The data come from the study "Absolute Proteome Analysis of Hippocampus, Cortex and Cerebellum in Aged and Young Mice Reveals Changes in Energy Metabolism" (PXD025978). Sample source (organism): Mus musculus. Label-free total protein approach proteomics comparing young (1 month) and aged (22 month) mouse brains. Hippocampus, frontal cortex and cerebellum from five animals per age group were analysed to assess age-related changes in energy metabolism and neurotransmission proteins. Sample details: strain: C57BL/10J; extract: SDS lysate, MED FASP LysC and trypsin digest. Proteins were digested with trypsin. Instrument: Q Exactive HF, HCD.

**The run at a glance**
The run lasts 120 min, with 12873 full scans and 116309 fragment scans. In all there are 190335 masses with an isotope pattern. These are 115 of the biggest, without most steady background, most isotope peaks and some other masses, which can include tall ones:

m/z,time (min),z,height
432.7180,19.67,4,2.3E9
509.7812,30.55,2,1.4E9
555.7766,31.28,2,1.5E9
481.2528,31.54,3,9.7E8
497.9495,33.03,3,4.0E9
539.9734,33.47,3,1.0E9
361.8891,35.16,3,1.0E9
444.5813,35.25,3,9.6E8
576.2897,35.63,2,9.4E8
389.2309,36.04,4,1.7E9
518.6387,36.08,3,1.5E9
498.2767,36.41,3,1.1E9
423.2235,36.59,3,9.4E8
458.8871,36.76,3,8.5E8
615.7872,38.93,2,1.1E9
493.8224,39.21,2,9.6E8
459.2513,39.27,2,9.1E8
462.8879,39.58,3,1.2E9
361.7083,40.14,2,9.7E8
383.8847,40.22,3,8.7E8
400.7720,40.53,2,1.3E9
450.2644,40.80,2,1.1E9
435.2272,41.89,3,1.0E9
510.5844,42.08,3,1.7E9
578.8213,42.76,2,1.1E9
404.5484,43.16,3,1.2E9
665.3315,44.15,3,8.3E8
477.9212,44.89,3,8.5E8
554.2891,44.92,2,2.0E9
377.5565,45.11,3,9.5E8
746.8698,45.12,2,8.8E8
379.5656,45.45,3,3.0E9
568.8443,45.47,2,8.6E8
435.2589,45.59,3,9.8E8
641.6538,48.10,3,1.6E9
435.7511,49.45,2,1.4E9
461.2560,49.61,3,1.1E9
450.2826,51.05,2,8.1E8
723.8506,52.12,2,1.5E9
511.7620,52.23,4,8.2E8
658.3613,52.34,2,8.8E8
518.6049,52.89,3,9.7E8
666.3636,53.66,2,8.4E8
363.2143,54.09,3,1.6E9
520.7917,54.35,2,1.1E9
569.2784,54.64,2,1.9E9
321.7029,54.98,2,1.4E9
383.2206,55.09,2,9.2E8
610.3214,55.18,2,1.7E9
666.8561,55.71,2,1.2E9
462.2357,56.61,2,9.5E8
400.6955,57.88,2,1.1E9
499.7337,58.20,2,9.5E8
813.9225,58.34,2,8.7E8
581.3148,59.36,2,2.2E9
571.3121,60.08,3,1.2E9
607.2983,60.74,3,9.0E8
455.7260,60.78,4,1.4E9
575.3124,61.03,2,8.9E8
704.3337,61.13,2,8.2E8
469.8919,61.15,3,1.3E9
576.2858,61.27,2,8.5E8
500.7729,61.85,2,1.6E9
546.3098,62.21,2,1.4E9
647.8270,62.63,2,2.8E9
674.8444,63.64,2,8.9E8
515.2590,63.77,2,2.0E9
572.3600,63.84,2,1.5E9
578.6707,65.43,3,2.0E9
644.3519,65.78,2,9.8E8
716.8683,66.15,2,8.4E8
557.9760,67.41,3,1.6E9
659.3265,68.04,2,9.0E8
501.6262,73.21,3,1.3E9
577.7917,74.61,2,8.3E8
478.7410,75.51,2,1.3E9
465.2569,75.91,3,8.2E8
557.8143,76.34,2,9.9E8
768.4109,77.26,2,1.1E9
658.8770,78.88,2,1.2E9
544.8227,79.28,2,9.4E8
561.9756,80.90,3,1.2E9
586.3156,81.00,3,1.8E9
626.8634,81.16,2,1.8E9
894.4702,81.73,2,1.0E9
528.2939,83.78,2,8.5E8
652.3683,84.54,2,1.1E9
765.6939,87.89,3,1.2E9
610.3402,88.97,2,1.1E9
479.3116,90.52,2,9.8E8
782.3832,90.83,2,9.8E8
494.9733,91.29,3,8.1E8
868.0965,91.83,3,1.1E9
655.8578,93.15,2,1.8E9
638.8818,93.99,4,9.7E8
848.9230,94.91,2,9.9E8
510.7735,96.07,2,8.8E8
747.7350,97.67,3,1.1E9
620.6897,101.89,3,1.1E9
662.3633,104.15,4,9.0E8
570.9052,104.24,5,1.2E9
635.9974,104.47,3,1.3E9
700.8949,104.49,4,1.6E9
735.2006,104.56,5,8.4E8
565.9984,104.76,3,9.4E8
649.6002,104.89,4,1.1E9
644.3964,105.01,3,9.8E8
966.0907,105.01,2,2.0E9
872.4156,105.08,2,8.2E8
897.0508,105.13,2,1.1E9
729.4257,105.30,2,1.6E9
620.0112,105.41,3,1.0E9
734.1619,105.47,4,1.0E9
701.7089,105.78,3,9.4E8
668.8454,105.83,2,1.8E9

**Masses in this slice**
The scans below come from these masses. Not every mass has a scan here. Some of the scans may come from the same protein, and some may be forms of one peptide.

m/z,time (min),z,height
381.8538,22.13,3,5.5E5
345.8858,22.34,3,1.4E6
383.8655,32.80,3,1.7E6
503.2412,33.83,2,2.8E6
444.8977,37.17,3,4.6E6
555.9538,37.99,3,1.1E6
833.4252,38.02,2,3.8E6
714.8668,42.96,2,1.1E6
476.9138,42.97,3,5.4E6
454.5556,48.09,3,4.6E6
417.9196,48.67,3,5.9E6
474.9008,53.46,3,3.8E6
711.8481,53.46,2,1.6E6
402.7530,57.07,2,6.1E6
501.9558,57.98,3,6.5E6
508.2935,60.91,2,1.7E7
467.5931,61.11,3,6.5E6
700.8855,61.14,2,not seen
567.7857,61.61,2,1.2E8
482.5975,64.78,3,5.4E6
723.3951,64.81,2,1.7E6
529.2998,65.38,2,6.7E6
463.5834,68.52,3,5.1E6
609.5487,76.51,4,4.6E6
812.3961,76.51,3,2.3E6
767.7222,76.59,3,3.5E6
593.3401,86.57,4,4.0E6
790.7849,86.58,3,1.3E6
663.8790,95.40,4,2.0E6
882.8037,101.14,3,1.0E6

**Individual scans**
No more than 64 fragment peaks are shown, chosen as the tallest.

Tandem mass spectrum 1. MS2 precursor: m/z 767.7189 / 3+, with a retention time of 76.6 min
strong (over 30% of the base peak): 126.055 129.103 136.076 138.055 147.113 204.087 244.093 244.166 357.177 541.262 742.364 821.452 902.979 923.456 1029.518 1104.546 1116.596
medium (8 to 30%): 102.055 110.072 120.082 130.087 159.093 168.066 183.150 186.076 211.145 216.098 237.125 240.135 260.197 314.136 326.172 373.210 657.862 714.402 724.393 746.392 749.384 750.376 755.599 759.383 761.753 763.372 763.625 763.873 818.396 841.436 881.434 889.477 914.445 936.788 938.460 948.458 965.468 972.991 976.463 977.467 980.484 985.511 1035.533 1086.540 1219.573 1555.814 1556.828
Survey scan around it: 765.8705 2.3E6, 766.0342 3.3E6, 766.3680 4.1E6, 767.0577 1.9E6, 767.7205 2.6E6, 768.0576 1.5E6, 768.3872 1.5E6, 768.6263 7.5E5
Fragment assignments:
  102.055 immonium E
  110.072 immonium H
  129.103 y1-H2O
  130.087 y1-NH3
  147.113 y1
  216.098 a2
  244.093 b2
  326.172 internal-PID
  357.177 b3
  759.383 y6-H2O
  914.445 y16-H2O²⁺
  923.456 y16²⁺
  972.991 y17²⁺
  1086.540 y9-H2O
  1104.546 y9
  1219.573 y10
Ranked matches:
  NEIVPIDSTLDPETLQDHHK: good
From: Nesprin-1 (Syne1, Q6ZWR6)

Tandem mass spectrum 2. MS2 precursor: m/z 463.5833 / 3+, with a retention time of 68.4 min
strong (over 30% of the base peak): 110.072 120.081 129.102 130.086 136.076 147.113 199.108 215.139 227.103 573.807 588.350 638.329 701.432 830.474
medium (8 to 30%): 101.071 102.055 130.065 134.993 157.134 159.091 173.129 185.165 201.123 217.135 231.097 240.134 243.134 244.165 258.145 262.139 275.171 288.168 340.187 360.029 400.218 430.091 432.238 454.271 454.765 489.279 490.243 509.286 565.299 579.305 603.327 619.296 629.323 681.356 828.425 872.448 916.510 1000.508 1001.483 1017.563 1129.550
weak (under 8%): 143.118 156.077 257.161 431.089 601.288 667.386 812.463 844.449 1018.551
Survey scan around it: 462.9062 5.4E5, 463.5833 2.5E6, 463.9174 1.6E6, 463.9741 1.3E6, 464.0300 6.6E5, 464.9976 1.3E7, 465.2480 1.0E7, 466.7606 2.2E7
Fragment assignments:
  101.071 immonium Q
  102.055 immonium E
  129.102 y1-H2O
  130.086 y1-NH3
  147.113 y1
  159.091 immonium W
  215.139 a2
  243.134 b2
  257.161 y2-H2O
  258.145 y2-NH3
  275.171 y2
  509.286 y7²⁺
  573.807 y8²⁺
  629.323 y9-H2O²⁺
  638.329 y9²⁺
  916.510 y6
  1017.563 y7
Ranked matches:
  IEETWRLWQK: firm
From: Nesprin-1 (Syne1, Q6ZWR6) (or a close relative)

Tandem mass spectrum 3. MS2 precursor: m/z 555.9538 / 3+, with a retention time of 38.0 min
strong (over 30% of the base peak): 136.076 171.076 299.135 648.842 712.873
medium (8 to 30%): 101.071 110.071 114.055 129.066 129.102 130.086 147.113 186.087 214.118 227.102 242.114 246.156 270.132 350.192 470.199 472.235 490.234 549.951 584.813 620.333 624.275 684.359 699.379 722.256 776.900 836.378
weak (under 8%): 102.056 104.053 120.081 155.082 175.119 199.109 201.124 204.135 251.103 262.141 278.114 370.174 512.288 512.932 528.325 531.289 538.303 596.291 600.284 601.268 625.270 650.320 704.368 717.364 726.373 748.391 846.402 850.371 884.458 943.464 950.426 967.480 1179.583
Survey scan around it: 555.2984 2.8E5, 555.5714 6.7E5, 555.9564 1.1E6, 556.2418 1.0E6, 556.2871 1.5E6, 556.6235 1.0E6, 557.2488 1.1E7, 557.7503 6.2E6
Fragment assignments:
  101.071 internal-GA-CO
  102.056 immonium E
  114.055 b1
  129.066 internal-GA
  171.076 b2
  175.119 y1
  186.087 internal-GAG
  214.118 a3
  242.114 b3
  246.156 y2
  299.135 b4
  350.192 y7²⁺
  370.174 b5
  531.289 y5
  549.951 prec-H2O³⁺
  584.813 y13²⁺
  620.333 y14²⁺
  648.842 y15²⁺
  684.359 y16²⁺
  699.379 y7
  712.873 y17²⁺
  748.391 y18²⁺
  776.900 y19²⁺
  884.458 y10
  967.480 b13
Ranked matches:
  [Acetyl]-AGAGAGAGARGGAPAGVEAR: firm
From: Mitochondrial carrier homolog 1 (Mtch1, Q791T5)

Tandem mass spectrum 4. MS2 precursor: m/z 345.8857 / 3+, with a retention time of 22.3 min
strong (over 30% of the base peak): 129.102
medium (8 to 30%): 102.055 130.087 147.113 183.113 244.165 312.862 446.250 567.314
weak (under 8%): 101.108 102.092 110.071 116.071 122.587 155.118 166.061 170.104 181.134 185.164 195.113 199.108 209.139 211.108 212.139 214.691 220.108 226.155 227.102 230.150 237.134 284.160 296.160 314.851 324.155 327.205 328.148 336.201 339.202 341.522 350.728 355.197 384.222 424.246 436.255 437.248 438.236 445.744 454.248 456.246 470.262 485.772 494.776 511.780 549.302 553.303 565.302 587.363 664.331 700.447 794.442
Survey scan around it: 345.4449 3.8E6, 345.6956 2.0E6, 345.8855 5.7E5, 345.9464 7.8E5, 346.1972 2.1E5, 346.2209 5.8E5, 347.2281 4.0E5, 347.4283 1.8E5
Fragment assignments:
  101.108 immonium K
  110.071 immonium H
  129.102 y1-H2O
  130.087 y1-NH3
  147.113 y1
  209.139 a2
  237.134 b2
  312.862 y8³⁺
  336.201 b3
  350.728 y6²⁺
  587.363 y5
  700.447 y6
Ranked matches:
  VHVIGNRLK: good
From: Nesprin-1 (Syne1, Q6ZWR6)

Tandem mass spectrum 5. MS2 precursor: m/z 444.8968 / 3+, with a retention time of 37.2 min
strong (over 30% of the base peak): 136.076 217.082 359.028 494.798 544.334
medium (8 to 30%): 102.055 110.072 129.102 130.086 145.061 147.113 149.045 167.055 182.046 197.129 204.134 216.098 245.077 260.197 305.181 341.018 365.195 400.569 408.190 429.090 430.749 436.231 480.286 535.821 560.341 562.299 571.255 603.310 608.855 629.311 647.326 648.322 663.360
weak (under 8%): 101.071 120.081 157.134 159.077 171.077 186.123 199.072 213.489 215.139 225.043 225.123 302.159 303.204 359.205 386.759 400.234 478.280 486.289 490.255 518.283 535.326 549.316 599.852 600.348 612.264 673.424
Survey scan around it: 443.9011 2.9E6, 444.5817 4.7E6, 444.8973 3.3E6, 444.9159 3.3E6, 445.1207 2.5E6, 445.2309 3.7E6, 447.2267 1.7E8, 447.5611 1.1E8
Fragment assignments:
  101.071 immonium Q
  110.072 immonium H
  129.102 y1-H2O
  130.086 y1-NH3
  136.076 immonium Y
  147.113 y1
  186.123 y2-H2O
  204.134 y2
  305.181 y3
  365.195 b3
  408.190 y4
  478.280 b4
  549.316 b5
  571.255 y5
  663.360 b6
Ranked matches:
  VQHLANVYCTGK: firm
From: Nesprin-1 (Syne1, Q6ZWR6)

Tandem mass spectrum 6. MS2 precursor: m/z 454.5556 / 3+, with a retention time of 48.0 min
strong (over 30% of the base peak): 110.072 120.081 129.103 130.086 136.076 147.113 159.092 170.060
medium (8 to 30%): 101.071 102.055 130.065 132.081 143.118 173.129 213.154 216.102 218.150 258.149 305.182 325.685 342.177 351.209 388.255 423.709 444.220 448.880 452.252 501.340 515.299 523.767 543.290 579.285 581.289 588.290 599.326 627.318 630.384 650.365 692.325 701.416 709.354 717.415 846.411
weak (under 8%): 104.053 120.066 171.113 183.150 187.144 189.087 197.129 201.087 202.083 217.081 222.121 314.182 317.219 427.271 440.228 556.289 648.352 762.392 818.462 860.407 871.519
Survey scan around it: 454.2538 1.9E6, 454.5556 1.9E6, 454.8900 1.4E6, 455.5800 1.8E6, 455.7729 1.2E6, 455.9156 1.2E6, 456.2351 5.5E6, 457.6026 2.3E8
Fragment assignments:
  101.071 immonium Q
  102.055 immonium E
  110.072 immonium H
  120.081 immonium F
  129.103 y1-H2O
  130.086 y1-NH3
  147.113 y1
  159.092 immonium W
  218.150 y2
  305.182 y3
  423.709 y7²⁺
  448.880 prec-NH3³⁺
  452.252 y4
  523.767 y9²⁺
  579.285 y10-H2O²⁺
  581.289 y5
  588.290 y10²⁺
  692.325 y6-NH3
  709.354 y6
  846.411 y7
Ranked matches:
  WESLHQEFSAK: firm
From: Nesprin-1 (Syne1, Q6ZWR6)

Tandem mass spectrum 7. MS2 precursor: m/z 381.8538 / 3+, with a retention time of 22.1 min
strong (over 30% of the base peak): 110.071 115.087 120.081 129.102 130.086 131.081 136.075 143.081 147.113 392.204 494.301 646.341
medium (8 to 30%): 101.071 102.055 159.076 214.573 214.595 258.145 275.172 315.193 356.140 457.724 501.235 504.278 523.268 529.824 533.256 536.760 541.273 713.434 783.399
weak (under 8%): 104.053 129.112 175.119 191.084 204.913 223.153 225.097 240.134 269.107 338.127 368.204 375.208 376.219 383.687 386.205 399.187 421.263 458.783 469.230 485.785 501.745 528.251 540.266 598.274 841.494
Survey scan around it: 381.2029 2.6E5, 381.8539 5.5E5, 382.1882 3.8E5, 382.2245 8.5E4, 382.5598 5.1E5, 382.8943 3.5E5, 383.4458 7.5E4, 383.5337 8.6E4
Fragment assignments:
  101.071 immonium Q
  102.055 immonium E
  104.053 immonium M
  110.071 immonium H
  115.087 a2
  129.102 y1-H2O
  130.086 y1-NH3
  131.081 internal-AS-CO
  143.081 b2
  147.113 y1
  159.076 internal-AS
  258.145 y2-NH3
  269.107 internal-MH
  275.172 y2
  338.127 internal-SMH-H2O
  356.140 internal-SMH
  383.687 y6-NH3²⁺
  386.205 y3-H2O
  392.204 y6²⁺
  457.724 y7²⁺
  501.235 y8²⁺
  533.256 y4
  536.760 y9²⁺
  646.341 y5
  783.399 y6
Ranked matches:
  AASMHLEEQK: firm
From: Nesprin-1 (Syne1, Q6ZWR6)

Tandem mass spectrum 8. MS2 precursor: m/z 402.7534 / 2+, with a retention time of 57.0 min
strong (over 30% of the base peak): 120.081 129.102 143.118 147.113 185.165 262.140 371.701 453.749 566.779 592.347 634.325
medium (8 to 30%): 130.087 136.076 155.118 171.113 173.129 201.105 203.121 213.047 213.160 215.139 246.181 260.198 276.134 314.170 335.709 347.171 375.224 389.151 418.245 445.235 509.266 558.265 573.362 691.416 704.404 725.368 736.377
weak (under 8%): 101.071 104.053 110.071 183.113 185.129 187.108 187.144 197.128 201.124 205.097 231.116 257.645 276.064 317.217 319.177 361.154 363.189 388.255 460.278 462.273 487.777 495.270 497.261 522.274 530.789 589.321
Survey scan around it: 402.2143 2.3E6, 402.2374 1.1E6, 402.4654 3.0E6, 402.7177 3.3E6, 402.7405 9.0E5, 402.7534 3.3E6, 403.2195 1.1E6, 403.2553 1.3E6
Fragment assignments:
  120.081 immonium F
  129.102 y1-H2O
  130.087 y1-NH3
  147.113 y1
  185.165 a2
  213.160 b2
  246.181 y2
  276.134 internal-GFA
  317.217 y3
  347.171 internal-GFAA
  388.255 y4
  592.347 y6
  691.416 y7
Ranked matches:
  IVGFAAVK: firm
From: Nesprin-1 (Syne1, Q6ZWR6)

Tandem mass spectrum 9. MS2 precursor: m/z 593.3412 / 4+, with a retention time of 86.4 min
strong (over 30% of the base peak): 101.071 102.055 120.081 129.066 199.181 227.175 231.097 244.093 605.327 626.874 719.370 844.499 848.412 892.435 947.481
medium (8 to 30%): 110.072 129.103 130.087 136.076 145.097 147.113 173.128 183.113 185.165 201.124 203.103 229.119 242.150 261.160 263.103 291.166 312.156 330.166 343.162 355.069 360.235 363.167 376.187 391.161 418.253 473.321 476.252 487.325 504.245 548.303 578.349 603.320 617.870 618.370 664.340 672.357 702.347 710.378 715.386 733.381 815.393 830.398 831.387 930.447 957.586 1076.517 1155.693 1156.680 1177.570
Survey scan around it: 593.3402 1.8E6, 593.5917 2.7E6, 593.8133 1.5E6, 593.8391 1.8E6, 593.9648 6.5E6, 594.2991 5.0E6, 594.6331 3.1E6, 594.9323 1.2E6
Fragment assignments:
  101.071 immonium Q
  102.055 immonium E
  110.072 immonium H
  129.103 y1-H2O
  130.087 y1-NH3
  147.113 y1
  199.181 a2
  227.175 b2
  360.235 y3
  418.253 y12³⁺
  473.321 y4
  578.349 y11²⁺
  617.870 y12-H2O²⁺
  618.370 y12-NH3²⁺
  626.874 y12²⁺
  715.386 y20³⁺
  844.499 y8
  957.586 y9
  1155.693 y11
Ranked matches:
  LLIQVGHEPMPPTLGTNVLGRK: good
From: Mitochondrial carrier homolog 1 (Mtch1, Q791T5)
Further peaks fit a co-eluting peptide: GADFLVTEVENGGSLGSK (3+), giving b2 129.066, b3 244.093, y3 291.166, b4 391.161, b5 504.245, y6 548.303, y7 605.327, y8 719.370, y9 848.412, y10 947.481, y11 1076.517, y12 1177.570

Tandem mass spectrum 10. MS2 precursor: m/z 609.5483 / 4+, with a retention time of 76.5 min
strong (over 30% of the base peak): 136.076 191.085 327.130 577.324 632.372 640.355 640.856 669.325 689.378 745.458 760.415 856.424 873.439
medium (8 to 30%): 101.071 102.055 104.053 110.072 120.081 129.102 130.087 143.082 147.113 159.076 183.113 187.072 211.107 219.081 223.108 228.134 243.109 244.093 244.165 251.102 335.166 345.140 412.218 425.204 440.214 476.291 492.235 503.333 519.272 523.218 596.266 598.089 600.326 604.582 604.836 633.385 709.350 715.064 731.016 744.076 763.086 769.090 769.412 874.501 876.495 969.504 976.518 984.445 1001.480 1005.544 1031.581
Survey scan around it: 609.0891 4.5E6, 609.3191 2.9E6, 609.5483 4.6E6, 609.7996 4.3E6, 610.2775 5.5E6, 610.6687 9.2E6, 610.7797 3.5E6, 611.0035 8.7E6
Fragment assignments:
  101.071 immonium Q
  102.055 immonium E
  104.053 immonium M
  110.072 immonium H
  129.102 y1-H2O
  130.087 y1-NH3
  136.076 immonium Y
  147.113 y1
  211.107 b2-NH3
  228.134 b2
  503.333 y4
  632.372 y5
  745.458 y6
  876.495 y7
  1005.544 y8
Ranked matches:
  LNQALSHMEEYNEMLETVRK: good
From: Nesprin-1 (Syne1, Q6ZWR6)

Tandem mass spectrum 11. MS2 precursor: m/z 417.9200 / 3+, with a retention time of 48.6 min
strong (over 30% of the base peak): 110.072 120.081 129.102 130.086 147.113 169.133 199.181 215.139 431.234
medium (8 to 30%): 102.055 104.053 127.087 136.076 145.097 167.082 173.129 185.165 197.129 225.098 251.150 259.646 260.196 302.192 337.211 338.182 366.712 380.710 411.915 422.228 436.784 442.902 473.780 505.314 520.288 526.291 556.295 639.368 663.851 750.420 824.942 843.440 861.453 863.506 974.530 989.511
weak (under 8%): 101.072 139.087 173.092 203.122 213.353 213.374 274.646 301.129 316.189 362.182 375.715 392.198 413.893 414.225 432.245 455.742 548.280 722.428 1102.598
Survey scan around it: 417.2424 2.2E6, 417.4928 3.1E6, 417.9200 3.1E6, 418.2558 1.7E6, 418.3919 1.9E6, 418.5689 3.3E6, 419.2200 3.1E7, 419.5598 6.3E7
Fragment assignments:
  102.055 a1
  110.072 immonium H
  129.102 y1-H2O
  130.086 y1-NH3
  147.113 y1
  215.139 a2
  251.150 internal-LH
  259.646 b4-H2O²⁺
  260.196 y2
  302.192 y5²⁺
  316.189 b5-H2O²⁺
  337.211 y8³⁺
  362.182 b3-H2O
  380.710 b6-H2O²⁺
  411.915 prec-H2O³⁺
  431.234 b7-H2O²⁺
  436.784 y7²⁺
  505.314 y8²⁺
  861.453 b7-H2O
  974.530 b8-H2O
Ranked matches:
  ELHRLETILK: firm
From: Nesprin-1 (Syne1, Q6ZWR6)

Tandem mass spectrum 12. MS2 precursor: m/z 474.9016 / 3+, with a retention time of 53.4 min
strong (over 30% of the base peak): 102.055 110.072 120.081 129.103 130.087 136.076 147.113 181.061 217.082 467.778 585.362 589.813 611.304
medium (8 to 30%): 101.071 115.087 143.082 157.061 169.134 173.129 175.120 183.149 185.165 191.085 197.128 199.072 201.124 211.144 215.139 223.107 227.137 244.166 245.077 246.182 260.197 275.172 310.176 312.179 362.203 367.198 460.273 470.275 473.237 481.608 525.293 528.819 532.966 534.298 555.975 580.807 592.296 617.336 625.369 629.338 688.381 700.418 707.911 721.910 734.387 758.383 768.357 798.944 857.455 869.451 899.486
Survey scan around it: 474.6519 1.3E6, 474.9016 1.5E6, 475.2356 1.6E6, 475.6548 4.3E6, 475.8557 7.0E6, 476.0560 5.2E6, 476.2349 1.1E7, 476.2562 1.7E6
Fragment assignments:
  102.055 immonium E
  129.103 y1-H2O
  130.087 y1-NH3
  136.076 immonium Y
  147.113 y1
  217.082 a2
  245.077 b2
  310.176 y2
  367.198 y3
  467.778 y8²⁺
  525.293 y9²⁺
  534.298 y5-NH3
  580.807 y10-H2O²⁺
  589.813 y10²⁺
Ranked matches:
  DEEDIRNAIGYK: firm
From: Nesprin-1 (Syne1, Q6ZWR6)
Further peaks fit a co-eluting peptide: TRLEAYHTQTTPLVEYYRK (5+), giving y4 629.338, b6 734.387, y5 758.383, y6 857.455

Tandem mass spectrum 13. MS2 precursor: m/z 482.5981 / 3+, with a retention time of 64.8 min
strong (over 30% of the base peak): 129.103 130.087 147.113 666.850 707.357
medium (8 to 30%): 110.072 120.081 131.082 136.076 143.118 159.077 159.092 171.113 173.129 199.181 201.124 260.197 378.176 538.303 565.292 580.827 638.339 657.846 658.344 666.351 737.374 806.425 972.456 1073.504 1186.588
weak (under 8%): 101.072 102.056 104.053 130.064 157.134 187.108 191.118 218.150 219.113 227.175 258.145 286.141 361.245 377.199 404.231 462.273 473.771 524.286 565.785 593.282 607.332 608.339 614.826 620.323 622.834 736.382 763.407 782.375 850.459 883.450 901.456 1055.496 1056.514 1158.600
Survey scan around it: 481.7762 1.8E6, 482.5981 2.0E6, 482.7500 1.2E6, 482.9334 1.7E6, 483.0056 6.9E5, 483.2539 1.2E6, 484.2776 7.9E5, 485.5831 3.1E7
Fragment assignments:
  101.072 immonium Q
  102.056 immonium E
  129.103 y1-H2O
  130.087 y1-NH3
  143.118 a2
  147.113 y1
  159.092 immonium W
  171.113 b2
  258.145 a3
  260.197 y2
  286.141 b3
  361.245 y3
  377.199 b7-NH3²⁺
  524.286 y8²⁺
  580.827 y9²⁺
  638.339 y10²⁺
  657.846 y11-H2O²⁺
  658.344 y11-H2O²⁺ 13C
  666.850 y11²⁺
  763.407 y6
  1158.600 a10
  1186.588 b10
Ranked matches:
  LGDLQRSWETLK: firm
From: Nesprin-1 (Syne1, Q6ZWR6)
Further peaks fit a co-eluting peptide: SAVSCLWAK (2+), giving b2 159.077, y2 218.150, y3 404.231, y5 620.323, y6 707.357, y7 806.425

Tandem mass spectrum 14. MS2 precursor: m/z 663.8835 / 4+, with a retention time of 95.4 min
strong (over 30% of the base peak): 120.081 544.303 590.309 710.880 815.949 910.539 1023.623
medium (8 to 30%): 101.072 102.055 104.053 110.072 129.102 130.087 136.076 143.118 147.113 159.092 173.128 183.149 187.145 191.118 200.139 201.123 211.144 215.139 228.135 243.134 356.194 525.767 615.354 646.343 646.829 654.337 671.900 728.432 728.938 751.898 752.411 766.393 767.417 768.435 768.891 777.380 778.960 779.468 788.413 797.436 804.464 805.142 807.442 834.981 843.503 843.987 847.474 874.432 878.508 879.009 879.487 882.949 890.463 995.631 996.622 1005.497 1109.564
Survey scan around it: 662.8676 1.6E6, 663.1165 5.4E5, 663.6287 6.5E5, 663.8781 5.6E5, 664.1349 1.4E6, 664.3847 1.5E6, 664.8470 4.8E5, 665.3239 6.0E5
Fragment assignments:
  101.072 immonium Q
  102.055 immonium E
  129.102 y1-H2O
  130.087 y1-NH3
  147.113 y1
  200.139 a2
  228.135 b2
  356.194 b3
  615.354 y11²⁺
  671.900 y12²⁺
  728.432 y13²⁺
  728.938 y13²⁺ 13C
  768.435 b7
  778.960 y14²⁺
  779.468 y14²⁺ 13C
  878.508 y16²⁺
  879.009 y16²⁺ 13C
Ranked matches:
  NLQVALEQAQTILTSPEVGRRSLK selected as M+1: good
From: Nesprin-1 (Syne1, Q6ZWR6)

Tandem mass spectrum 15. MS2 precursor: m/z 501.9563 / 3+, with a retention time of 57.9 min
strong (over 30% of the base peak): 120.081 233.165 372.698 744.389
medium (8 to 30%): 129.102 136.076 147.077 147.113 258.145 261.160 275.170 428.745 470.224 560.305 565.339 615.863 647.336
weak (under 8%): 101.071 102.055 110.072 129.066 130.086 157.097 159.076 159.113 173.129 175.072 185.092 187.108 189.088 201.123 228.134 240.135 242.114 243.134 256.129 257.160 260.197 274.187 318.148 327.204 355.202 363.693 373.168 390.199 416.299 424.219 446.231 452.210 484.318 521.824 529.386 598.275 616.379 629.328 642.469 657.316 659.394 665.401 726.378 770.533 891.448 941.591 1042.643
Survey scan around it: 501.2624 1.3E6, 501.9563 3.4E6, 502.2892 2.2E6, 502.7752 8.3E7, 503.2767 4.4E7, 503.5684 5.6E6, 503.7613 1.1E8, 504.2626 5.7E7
Fragment assignments:
  101.071 immonium Q
  129.102 y1-H2O
  130.086 y1-NH3
  147.077 a2
  147.113 y1
  175.072 b2
  256.129 b3-H2O
  260.197 y2
  416.299 y3
  521.824 y9²⁺
  529.386 y4
  565.339 y10²⁺
  615.863 y11²⁺
  642.469 y5
  665.401 y12²⁺
  770.533 y6
  941.591 y8
  1042.643 y9
Ranked matches:
  SSVTSTGNQLLRLK: good
From: Nesprin-1 (Syne1, Q6ZWR6)

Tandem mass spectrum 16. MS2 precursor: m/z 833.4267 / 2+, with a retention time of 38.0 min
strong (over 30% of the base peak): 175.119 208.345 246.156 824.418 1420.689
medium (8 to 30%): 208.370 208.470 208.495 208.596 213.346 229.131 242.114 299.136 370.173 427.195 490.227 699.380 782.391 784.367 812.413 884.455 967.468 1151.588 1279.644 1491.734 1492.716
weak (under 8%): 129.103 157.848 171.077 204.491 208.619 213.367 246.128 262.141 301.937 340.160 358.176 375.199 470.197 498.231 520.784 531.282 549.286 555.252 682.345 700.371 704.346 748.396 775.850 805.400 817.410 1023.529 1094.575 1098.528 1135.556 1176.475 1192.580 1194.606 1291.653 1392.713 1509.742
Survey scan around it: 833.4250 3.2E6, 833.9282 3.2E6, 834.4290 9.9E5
The same neutral mass as scan 3, at another charge and at about the same time. Recurring here: scan 3's b4, b5, b13, y1, y2, y7, y10 and y18²⁺.
Fragment assignments:
  171.077 b2
  175.119 y1
  229.131 y2-NH3
  242.114 b3
  246.156 y2
  299.136 b4
  358.176 y3-NH3
  370.173 b5
  375.199 y3
  427.195 b6
  498.231 b7
  520.784 y11²⁺
  555.252 b8
  699.380 y7
  748.396 y18²⁺
  782.391 b10
  824.418 prec-H2O²⁺
  884.455 y10
  967.468 b13
  1023.529 y11-NH3
  1094.575 y12-NH3
  1135.556 b15
  1151.588 y13-NH3
  1192.580 b16
  1279.644 y15-NH3
  1291.653 b17
  1420.689 b18
  1491.734 b19
Ranked matches:
  [Acetyl]-AGAGAGAGARGGAPAGVEAR: firm
From: Mitochondrial carrier homolog 1 (Mtch1, Q791T5)

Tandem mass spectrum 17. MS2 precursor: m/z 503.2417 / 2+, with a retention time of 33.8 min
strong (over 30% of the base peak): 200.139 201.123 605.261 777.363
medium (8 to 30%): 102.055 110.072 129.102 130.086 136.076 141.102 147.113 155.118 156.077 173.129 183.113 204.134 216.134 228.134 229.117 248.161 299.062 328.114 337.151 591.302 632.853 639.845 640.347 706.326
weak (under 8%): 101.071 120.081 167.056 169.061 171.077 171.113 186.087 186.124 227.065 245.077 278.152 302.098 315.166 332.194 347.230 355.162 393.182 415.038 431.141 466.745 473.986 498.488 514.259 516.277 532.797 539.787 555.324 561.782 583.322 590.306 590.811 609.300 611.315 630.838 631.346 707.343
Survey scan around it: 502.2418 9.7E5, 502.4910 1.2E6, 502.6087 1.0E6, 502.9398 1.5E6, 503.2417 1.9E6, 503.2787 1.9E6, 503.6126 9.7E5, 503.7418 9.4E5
Fragment assignments:
  102.055 immonium E
  129.102 y1-H2O
  130.086 y1-NH3
  147.113 y1
  201.123 a2
  229.117 b2
  248.161 y2
  302.098 internal-ADD
  347.230 y3
  431.141 internal-ADDE
  591.302 y5
  706.326 y6
  777.363 y7
Ranked matches:
  DIADDEVTK: firm
From: Nesprin-1 (Syne1, Q6ZWR6)

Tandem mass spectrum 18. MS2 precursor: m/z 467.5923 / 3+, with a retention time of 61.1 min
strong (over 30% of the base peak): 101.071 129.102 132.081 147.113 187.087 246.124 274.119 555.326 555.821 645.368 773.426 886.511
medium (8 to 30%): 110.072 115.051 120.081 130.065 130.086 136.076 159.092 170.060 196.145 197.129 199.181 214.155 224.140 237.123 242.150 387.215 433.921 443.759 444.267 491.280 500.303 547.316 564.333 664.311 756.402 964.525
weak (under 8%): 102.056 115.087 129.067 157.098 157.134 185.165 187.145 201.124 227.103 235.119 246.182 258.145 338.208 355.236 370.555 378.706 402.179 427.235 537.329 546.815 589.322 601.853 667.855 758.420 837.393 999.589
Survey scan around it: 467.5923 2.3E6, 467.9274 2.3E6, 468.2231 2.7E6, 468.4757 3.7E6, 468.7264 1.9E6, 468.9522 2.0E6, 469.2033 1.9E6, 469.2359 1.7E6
Fragment assignments:
  101.071 immonium Q
  102.056 immonium E
  129.102 y1-H2O
  130.086 y1-NH3
  147.113 y1
  157.098 internal-VG
  159.092 immonium W
  214.155 internal-QL-CO
  242.150 internal-QL
  246.124 a2
  258.145 y2-H2O
  274.119 b2
  355.236 internal-QLL
  378.706 y7-NH3²⁺
  387.215 y7²⁺
  402.179 b3
  443.759 y8²⁺
  500.303 y9²⁺
  555.326 y10-H2O²⁺
  555.821 y10-NH3²⁺
  564.333 y10²⁺
  645.368 y6
  756.402 b6
  773.426 y7
  886.511 y8
  999.589 y9
Ranked matches:
  SWQLLQGRVGEK: firm
From: Nesprin-1 (Syne1, Q6ZWR6)

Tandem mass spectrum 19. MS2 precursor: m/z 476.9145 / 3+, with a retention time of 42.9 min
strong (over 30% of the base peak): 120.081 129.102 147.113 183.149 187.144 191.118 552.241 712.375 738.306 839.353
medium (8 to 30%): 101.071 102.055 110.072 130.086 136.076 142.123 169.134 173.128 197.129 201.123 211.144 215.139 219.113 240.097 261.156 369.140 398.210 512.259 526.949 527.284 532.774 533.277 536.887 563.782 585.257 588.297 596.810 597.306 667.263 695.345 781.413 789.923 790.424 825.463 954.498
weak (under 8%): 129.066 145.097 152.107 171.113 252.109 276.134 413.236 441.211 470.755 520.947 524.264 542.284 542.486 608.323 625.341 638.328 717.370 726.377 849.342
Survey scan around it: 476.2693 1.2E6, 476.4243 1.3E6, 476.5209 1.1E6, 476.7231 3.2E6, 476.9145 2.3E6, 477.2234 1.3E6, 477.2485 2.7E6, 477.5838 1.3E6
Fragment assignments:
  101.071 immonium Q
  102.055 immonium E
  110.072 immonium H
  120.081 immonium F
  129.102 y1-H2O
  130.086 y1-NH3
  147.113 y1
  191.118 a2
  219.113 b2
  261.156 y2
  398.210 y3
  413.236 y7²⁺
  512.259 y4
  532.774 y9-H2O²⁺
  533.277 y9-NH3²⁺
  596.810 y10-H2O²⁺
  597.306 y10-NH3²⁺
  608.323 y5-NH3
  625.341 y5
  695.345 y6-NH3
  712.375 y6
  717.370 b6
  825.463 y7
  954.498 y8
Ranked matches:
  AFQQEISLNHNK: firm
From: Nesprin-1 (Syne1, Q6ZWR6)

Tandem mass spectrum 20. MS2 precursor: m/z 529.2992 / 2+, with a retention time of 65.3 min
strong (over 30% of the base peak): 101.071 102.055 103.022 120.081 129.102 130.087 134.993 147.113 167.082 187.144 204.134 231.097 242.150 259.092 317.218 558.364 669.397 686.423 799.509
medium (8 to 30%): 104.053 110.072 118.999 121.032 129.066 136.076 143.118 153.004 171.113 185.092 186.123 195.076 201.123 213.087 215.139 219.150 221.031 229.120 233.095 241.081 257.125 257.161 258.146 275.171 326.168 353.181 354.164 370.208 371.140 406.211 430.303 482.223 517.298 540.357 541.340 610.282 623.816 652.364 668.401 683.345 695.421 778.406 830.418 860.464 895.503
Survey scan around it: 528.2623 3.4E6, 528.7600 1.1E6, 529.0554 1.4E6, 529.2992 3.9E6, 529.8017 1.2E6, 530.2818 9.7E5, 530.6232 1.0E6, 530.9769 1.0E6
Fragment assignments:
  101.071 immonium Q
  102.055 a1
  129.102 y1-H2O
  130.087 y1-NH3
  147.113 y1
  186.123 y2-H2O
  204.134 y2
  231.097 a2
  241.081 b2-H2O
  259.092 b2
  317.218 y3
  354.164 b3-H2O
  370.208 internal-IQQ
  430.303 y4
  482.223 b4-H2O
  541.340 y5-NH3
  558.364 y5
  610.282 b5-H2O
  669.397 y6-NH3
  686.423 y6
  799.509 y7
Ranked matches:
  EEIQQLLGK: firm
From: Nesprin-1 (Syne1, Q6ZWR6)

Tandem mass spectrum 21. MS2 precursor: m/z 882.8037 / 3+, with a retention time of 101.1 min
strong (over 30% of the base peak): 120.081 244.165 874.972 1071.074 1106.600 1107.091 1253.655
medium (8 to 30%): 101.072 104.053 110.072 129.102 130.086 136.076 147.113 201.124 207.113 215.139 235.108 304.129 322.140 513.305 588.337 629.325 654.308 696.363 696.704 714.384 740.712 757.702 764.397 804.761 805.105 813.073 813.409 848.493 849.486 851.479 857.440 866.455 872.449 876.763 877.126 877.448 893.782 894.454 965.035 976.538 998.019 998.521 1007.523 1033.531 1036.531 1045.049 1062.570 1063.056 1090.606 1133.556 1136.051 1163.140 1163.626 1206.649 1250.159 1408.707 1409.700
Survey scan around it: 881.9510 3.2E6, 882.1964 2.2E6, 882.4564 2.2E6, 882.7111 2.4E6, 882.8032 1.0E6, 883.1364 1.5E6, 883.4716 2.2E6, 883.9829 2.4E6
Fragment assignments:
  120.081 immonium F
  129.102 y1-H2O
  130.086 y1-NH3
  136.076 immonium Y
  147.113 y1
  207.113 a2
  235.108 b2
  304.129 b3-H2O
  322.140 b3
  813.409 b8-H2O
  877.126 prec-NH3³⁺
  965.035 y16²⁺
  1071.074 y18²⁺
  1106.600 y19²⁺
  1163.140 y20²⁺
  1206.649 y21²⁺
  1250.159 y22²⁺
Ranked matches:
  FSSLAPDLDRLNELGYRLPLNDK: good
From: Nesprin-1 (Syne1, Q6ZWR6)
Further peaks fit a co-eluting peptide: TLANLPWIVEPGQEAK (2+), giving b2 215.139, b5 513.305, y6 629.325, y8 857.440, y11 1253.655

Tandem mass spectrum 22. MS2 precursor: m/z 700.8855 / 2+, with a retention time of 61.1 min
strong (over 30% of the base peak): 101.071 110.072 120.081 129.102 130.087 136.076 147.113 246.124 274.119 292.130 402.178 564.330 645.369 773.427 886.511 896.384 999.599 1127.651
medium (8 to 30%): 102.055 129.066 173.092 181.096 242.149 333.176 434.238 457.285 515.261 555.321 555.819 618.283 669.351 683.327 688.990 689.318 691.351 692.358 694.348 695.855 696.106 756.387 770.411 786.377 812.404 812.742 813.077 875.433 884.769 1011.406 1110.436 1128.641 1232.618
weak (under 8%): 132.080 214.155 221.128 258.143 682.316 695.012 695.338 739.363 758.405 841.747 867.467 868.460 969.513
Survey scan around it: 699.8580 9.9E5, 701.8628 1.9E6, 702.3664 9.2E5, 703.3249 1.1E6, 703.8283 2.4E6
Same neutral mass as scan 18, at another charge and at about the same time. Shared peaks include scan 18's b2, b3, y1, y6, y7, y8, y9 and y10²⁺.
Fragment assignments:
  101.071 immonium Q
  102.055 immonium E
  129.102 y1-H2O
  130.087 y1-NH3
  147.113 y1
  214.155 internal-QL-CO
  242.149 internal-QL
  246.124 a2
  258.143 y2-H2O
  274.119 b2
  333.176 y3
  402.178 b3
  515.261 b4
  555.321 y10-H2O²⁺
  555.819 y10-NH3²⁺
  564.330 y10²⁺
  645.369 y6
  773.427 y7
  886.511 y8
  999.599 y9
  1127.651 y10
Ranked matches:
  SWQLLQGRVGEK: firm
From: Nesprin-1 (Syne1, Q6ZWR6)

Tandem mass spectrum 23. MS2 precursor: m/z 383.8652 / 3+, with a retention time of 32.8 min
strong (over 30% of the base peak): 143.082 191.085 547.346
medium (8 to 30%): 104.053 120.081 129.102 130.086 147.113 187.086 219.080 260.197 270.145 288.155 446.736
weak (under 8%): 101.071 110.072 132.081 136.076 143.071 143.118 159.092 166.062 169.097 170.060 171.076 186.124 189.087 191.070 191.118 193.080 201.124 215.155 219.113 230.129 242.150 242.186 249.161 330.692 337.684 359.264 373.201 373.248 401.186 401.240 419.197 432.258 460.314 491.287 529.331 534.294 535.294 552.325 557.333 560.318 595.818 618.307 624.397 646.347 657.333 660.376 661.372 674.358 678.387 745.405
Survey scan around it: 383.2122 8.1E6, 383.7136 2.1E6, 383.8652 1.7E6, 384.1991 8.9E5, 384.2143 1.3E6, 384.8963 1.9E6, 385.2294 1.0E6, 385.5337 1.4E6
Fragment assignments:
  101.071 immonium Q
  120.081 immonium F
  129.102 y1-H2O
  130.086 y1-NH3
  147.113 y1
  159.092 immonium W
  230.129 a2
  337.684 y5²⁺
  373.201 y6²⁺
  432.258 y3
  446.736 y7²⁺
  560.318 y4
  657.333 y5-NH3
  674.358 y5
  745.405 y6
Ranked matches:
  AWFANQERK: firm
From: Nesprin-1 (Syne1, Q6ZWR6)

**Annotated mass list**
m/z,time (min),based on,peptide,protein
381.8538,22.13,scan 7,AASMHLEEQK,Syne1
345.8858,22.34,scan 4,VHVIGNRLK,Syne1
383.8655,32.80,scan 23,AWFANQERK,Syne1
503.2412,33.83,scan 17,DIADDEVTK,Syne1
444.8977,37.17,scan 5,VQHLANVYCTGK,Syne1
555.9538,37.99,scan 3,[Acetyl]-AGAGAGAGARGGAPAGVEAR,Mtch1
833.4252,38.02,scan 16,[Acetyl]-AGAGAGAGARGGAPAGVEAR,Mtch1
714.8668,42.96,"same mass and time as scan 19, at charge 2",AFQQEISLNHNK,Syne1
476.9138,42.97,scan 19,AFQQEISLNHNK,Syne1
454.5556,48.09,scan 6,WESLHQEFSAK,Syne1
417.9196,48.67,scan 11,ELHRLETILK,Syne1
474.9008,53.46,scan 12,DEEDIRNAIGYK,Syne1
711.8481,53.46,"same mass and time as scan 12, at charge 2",DEEDIRNAIGYK,Syne1
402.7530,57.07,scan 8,IVGFAAVK,Syne1
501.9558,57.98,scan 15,SSVTSTGNQLLRLK,Syne1
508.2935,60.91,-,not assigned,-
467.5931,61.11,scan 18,SWQLLQGRVGEK,Syne1
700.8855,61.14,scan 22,SWQLLQGRVGEK,Syne1
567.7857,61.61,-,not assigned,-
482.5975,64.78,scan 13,LGDLQRSWETLK,Syne1
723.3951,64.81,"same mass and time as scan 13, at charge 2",LGDLQRSWETLK,Syne1
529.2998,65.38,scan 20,EEIQQLLGK,Syne1
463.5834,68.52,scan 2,IEETWRLWQK,Syne1 (or a close relative)
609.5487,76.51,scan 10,LNQALSHMEEYNEMLETVRK,Syne1
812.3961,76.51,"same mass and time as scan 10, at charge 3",LNQALSHMEEYNEMLETVRK,Syne1
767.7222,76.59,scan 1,NEIVPIDSTLDPETLQDHHK,Syne1
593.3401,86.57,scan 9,LLIQVGHEPMPPTLGTNVLGRK,Mtch1
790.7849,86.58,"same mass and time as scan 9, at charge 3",LLIQVGHEPMPPTLGTNVLGRK,Mtch1
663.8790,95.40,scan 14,NLQVALEQAQTILTSPEVGRRSLK selected as M+1,Syne1
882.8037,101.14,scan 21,FSSLAPDLDRLNELGYRLPLNDK,Syne1

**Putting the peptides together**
- Scans 1, 2, 4, 5, 6, 7, 8, 10, 11, 12, 13, 14, 15, 17, 18, 19, 20, 21, 22 and 23: 19 peptides of Nesprin-1 (Syne1, Q6ZWR6). These scans cover residues 5520-5539, 5588-5599, 5641-5664, 5946-5957, 6302-6312, 6624-6632, 6654-6661, 6789-6798, 6860-6873, 6936-6947, 7005-7016, 7039-7047, 7276-7284, 7406-7428, 7659-7668, 7997-8006, 8154-8165, 8576-8595 and 8637-8645 of its 8799 residues. 1 of the peptides could also come from a close relative.
- Scans 3, 9 and 16: 2 peptides of Mitochondrial carrier homolog 1 (Mtch1, Q791T5). These scans cover residues 20-39 and 104-125 of its 389 residues.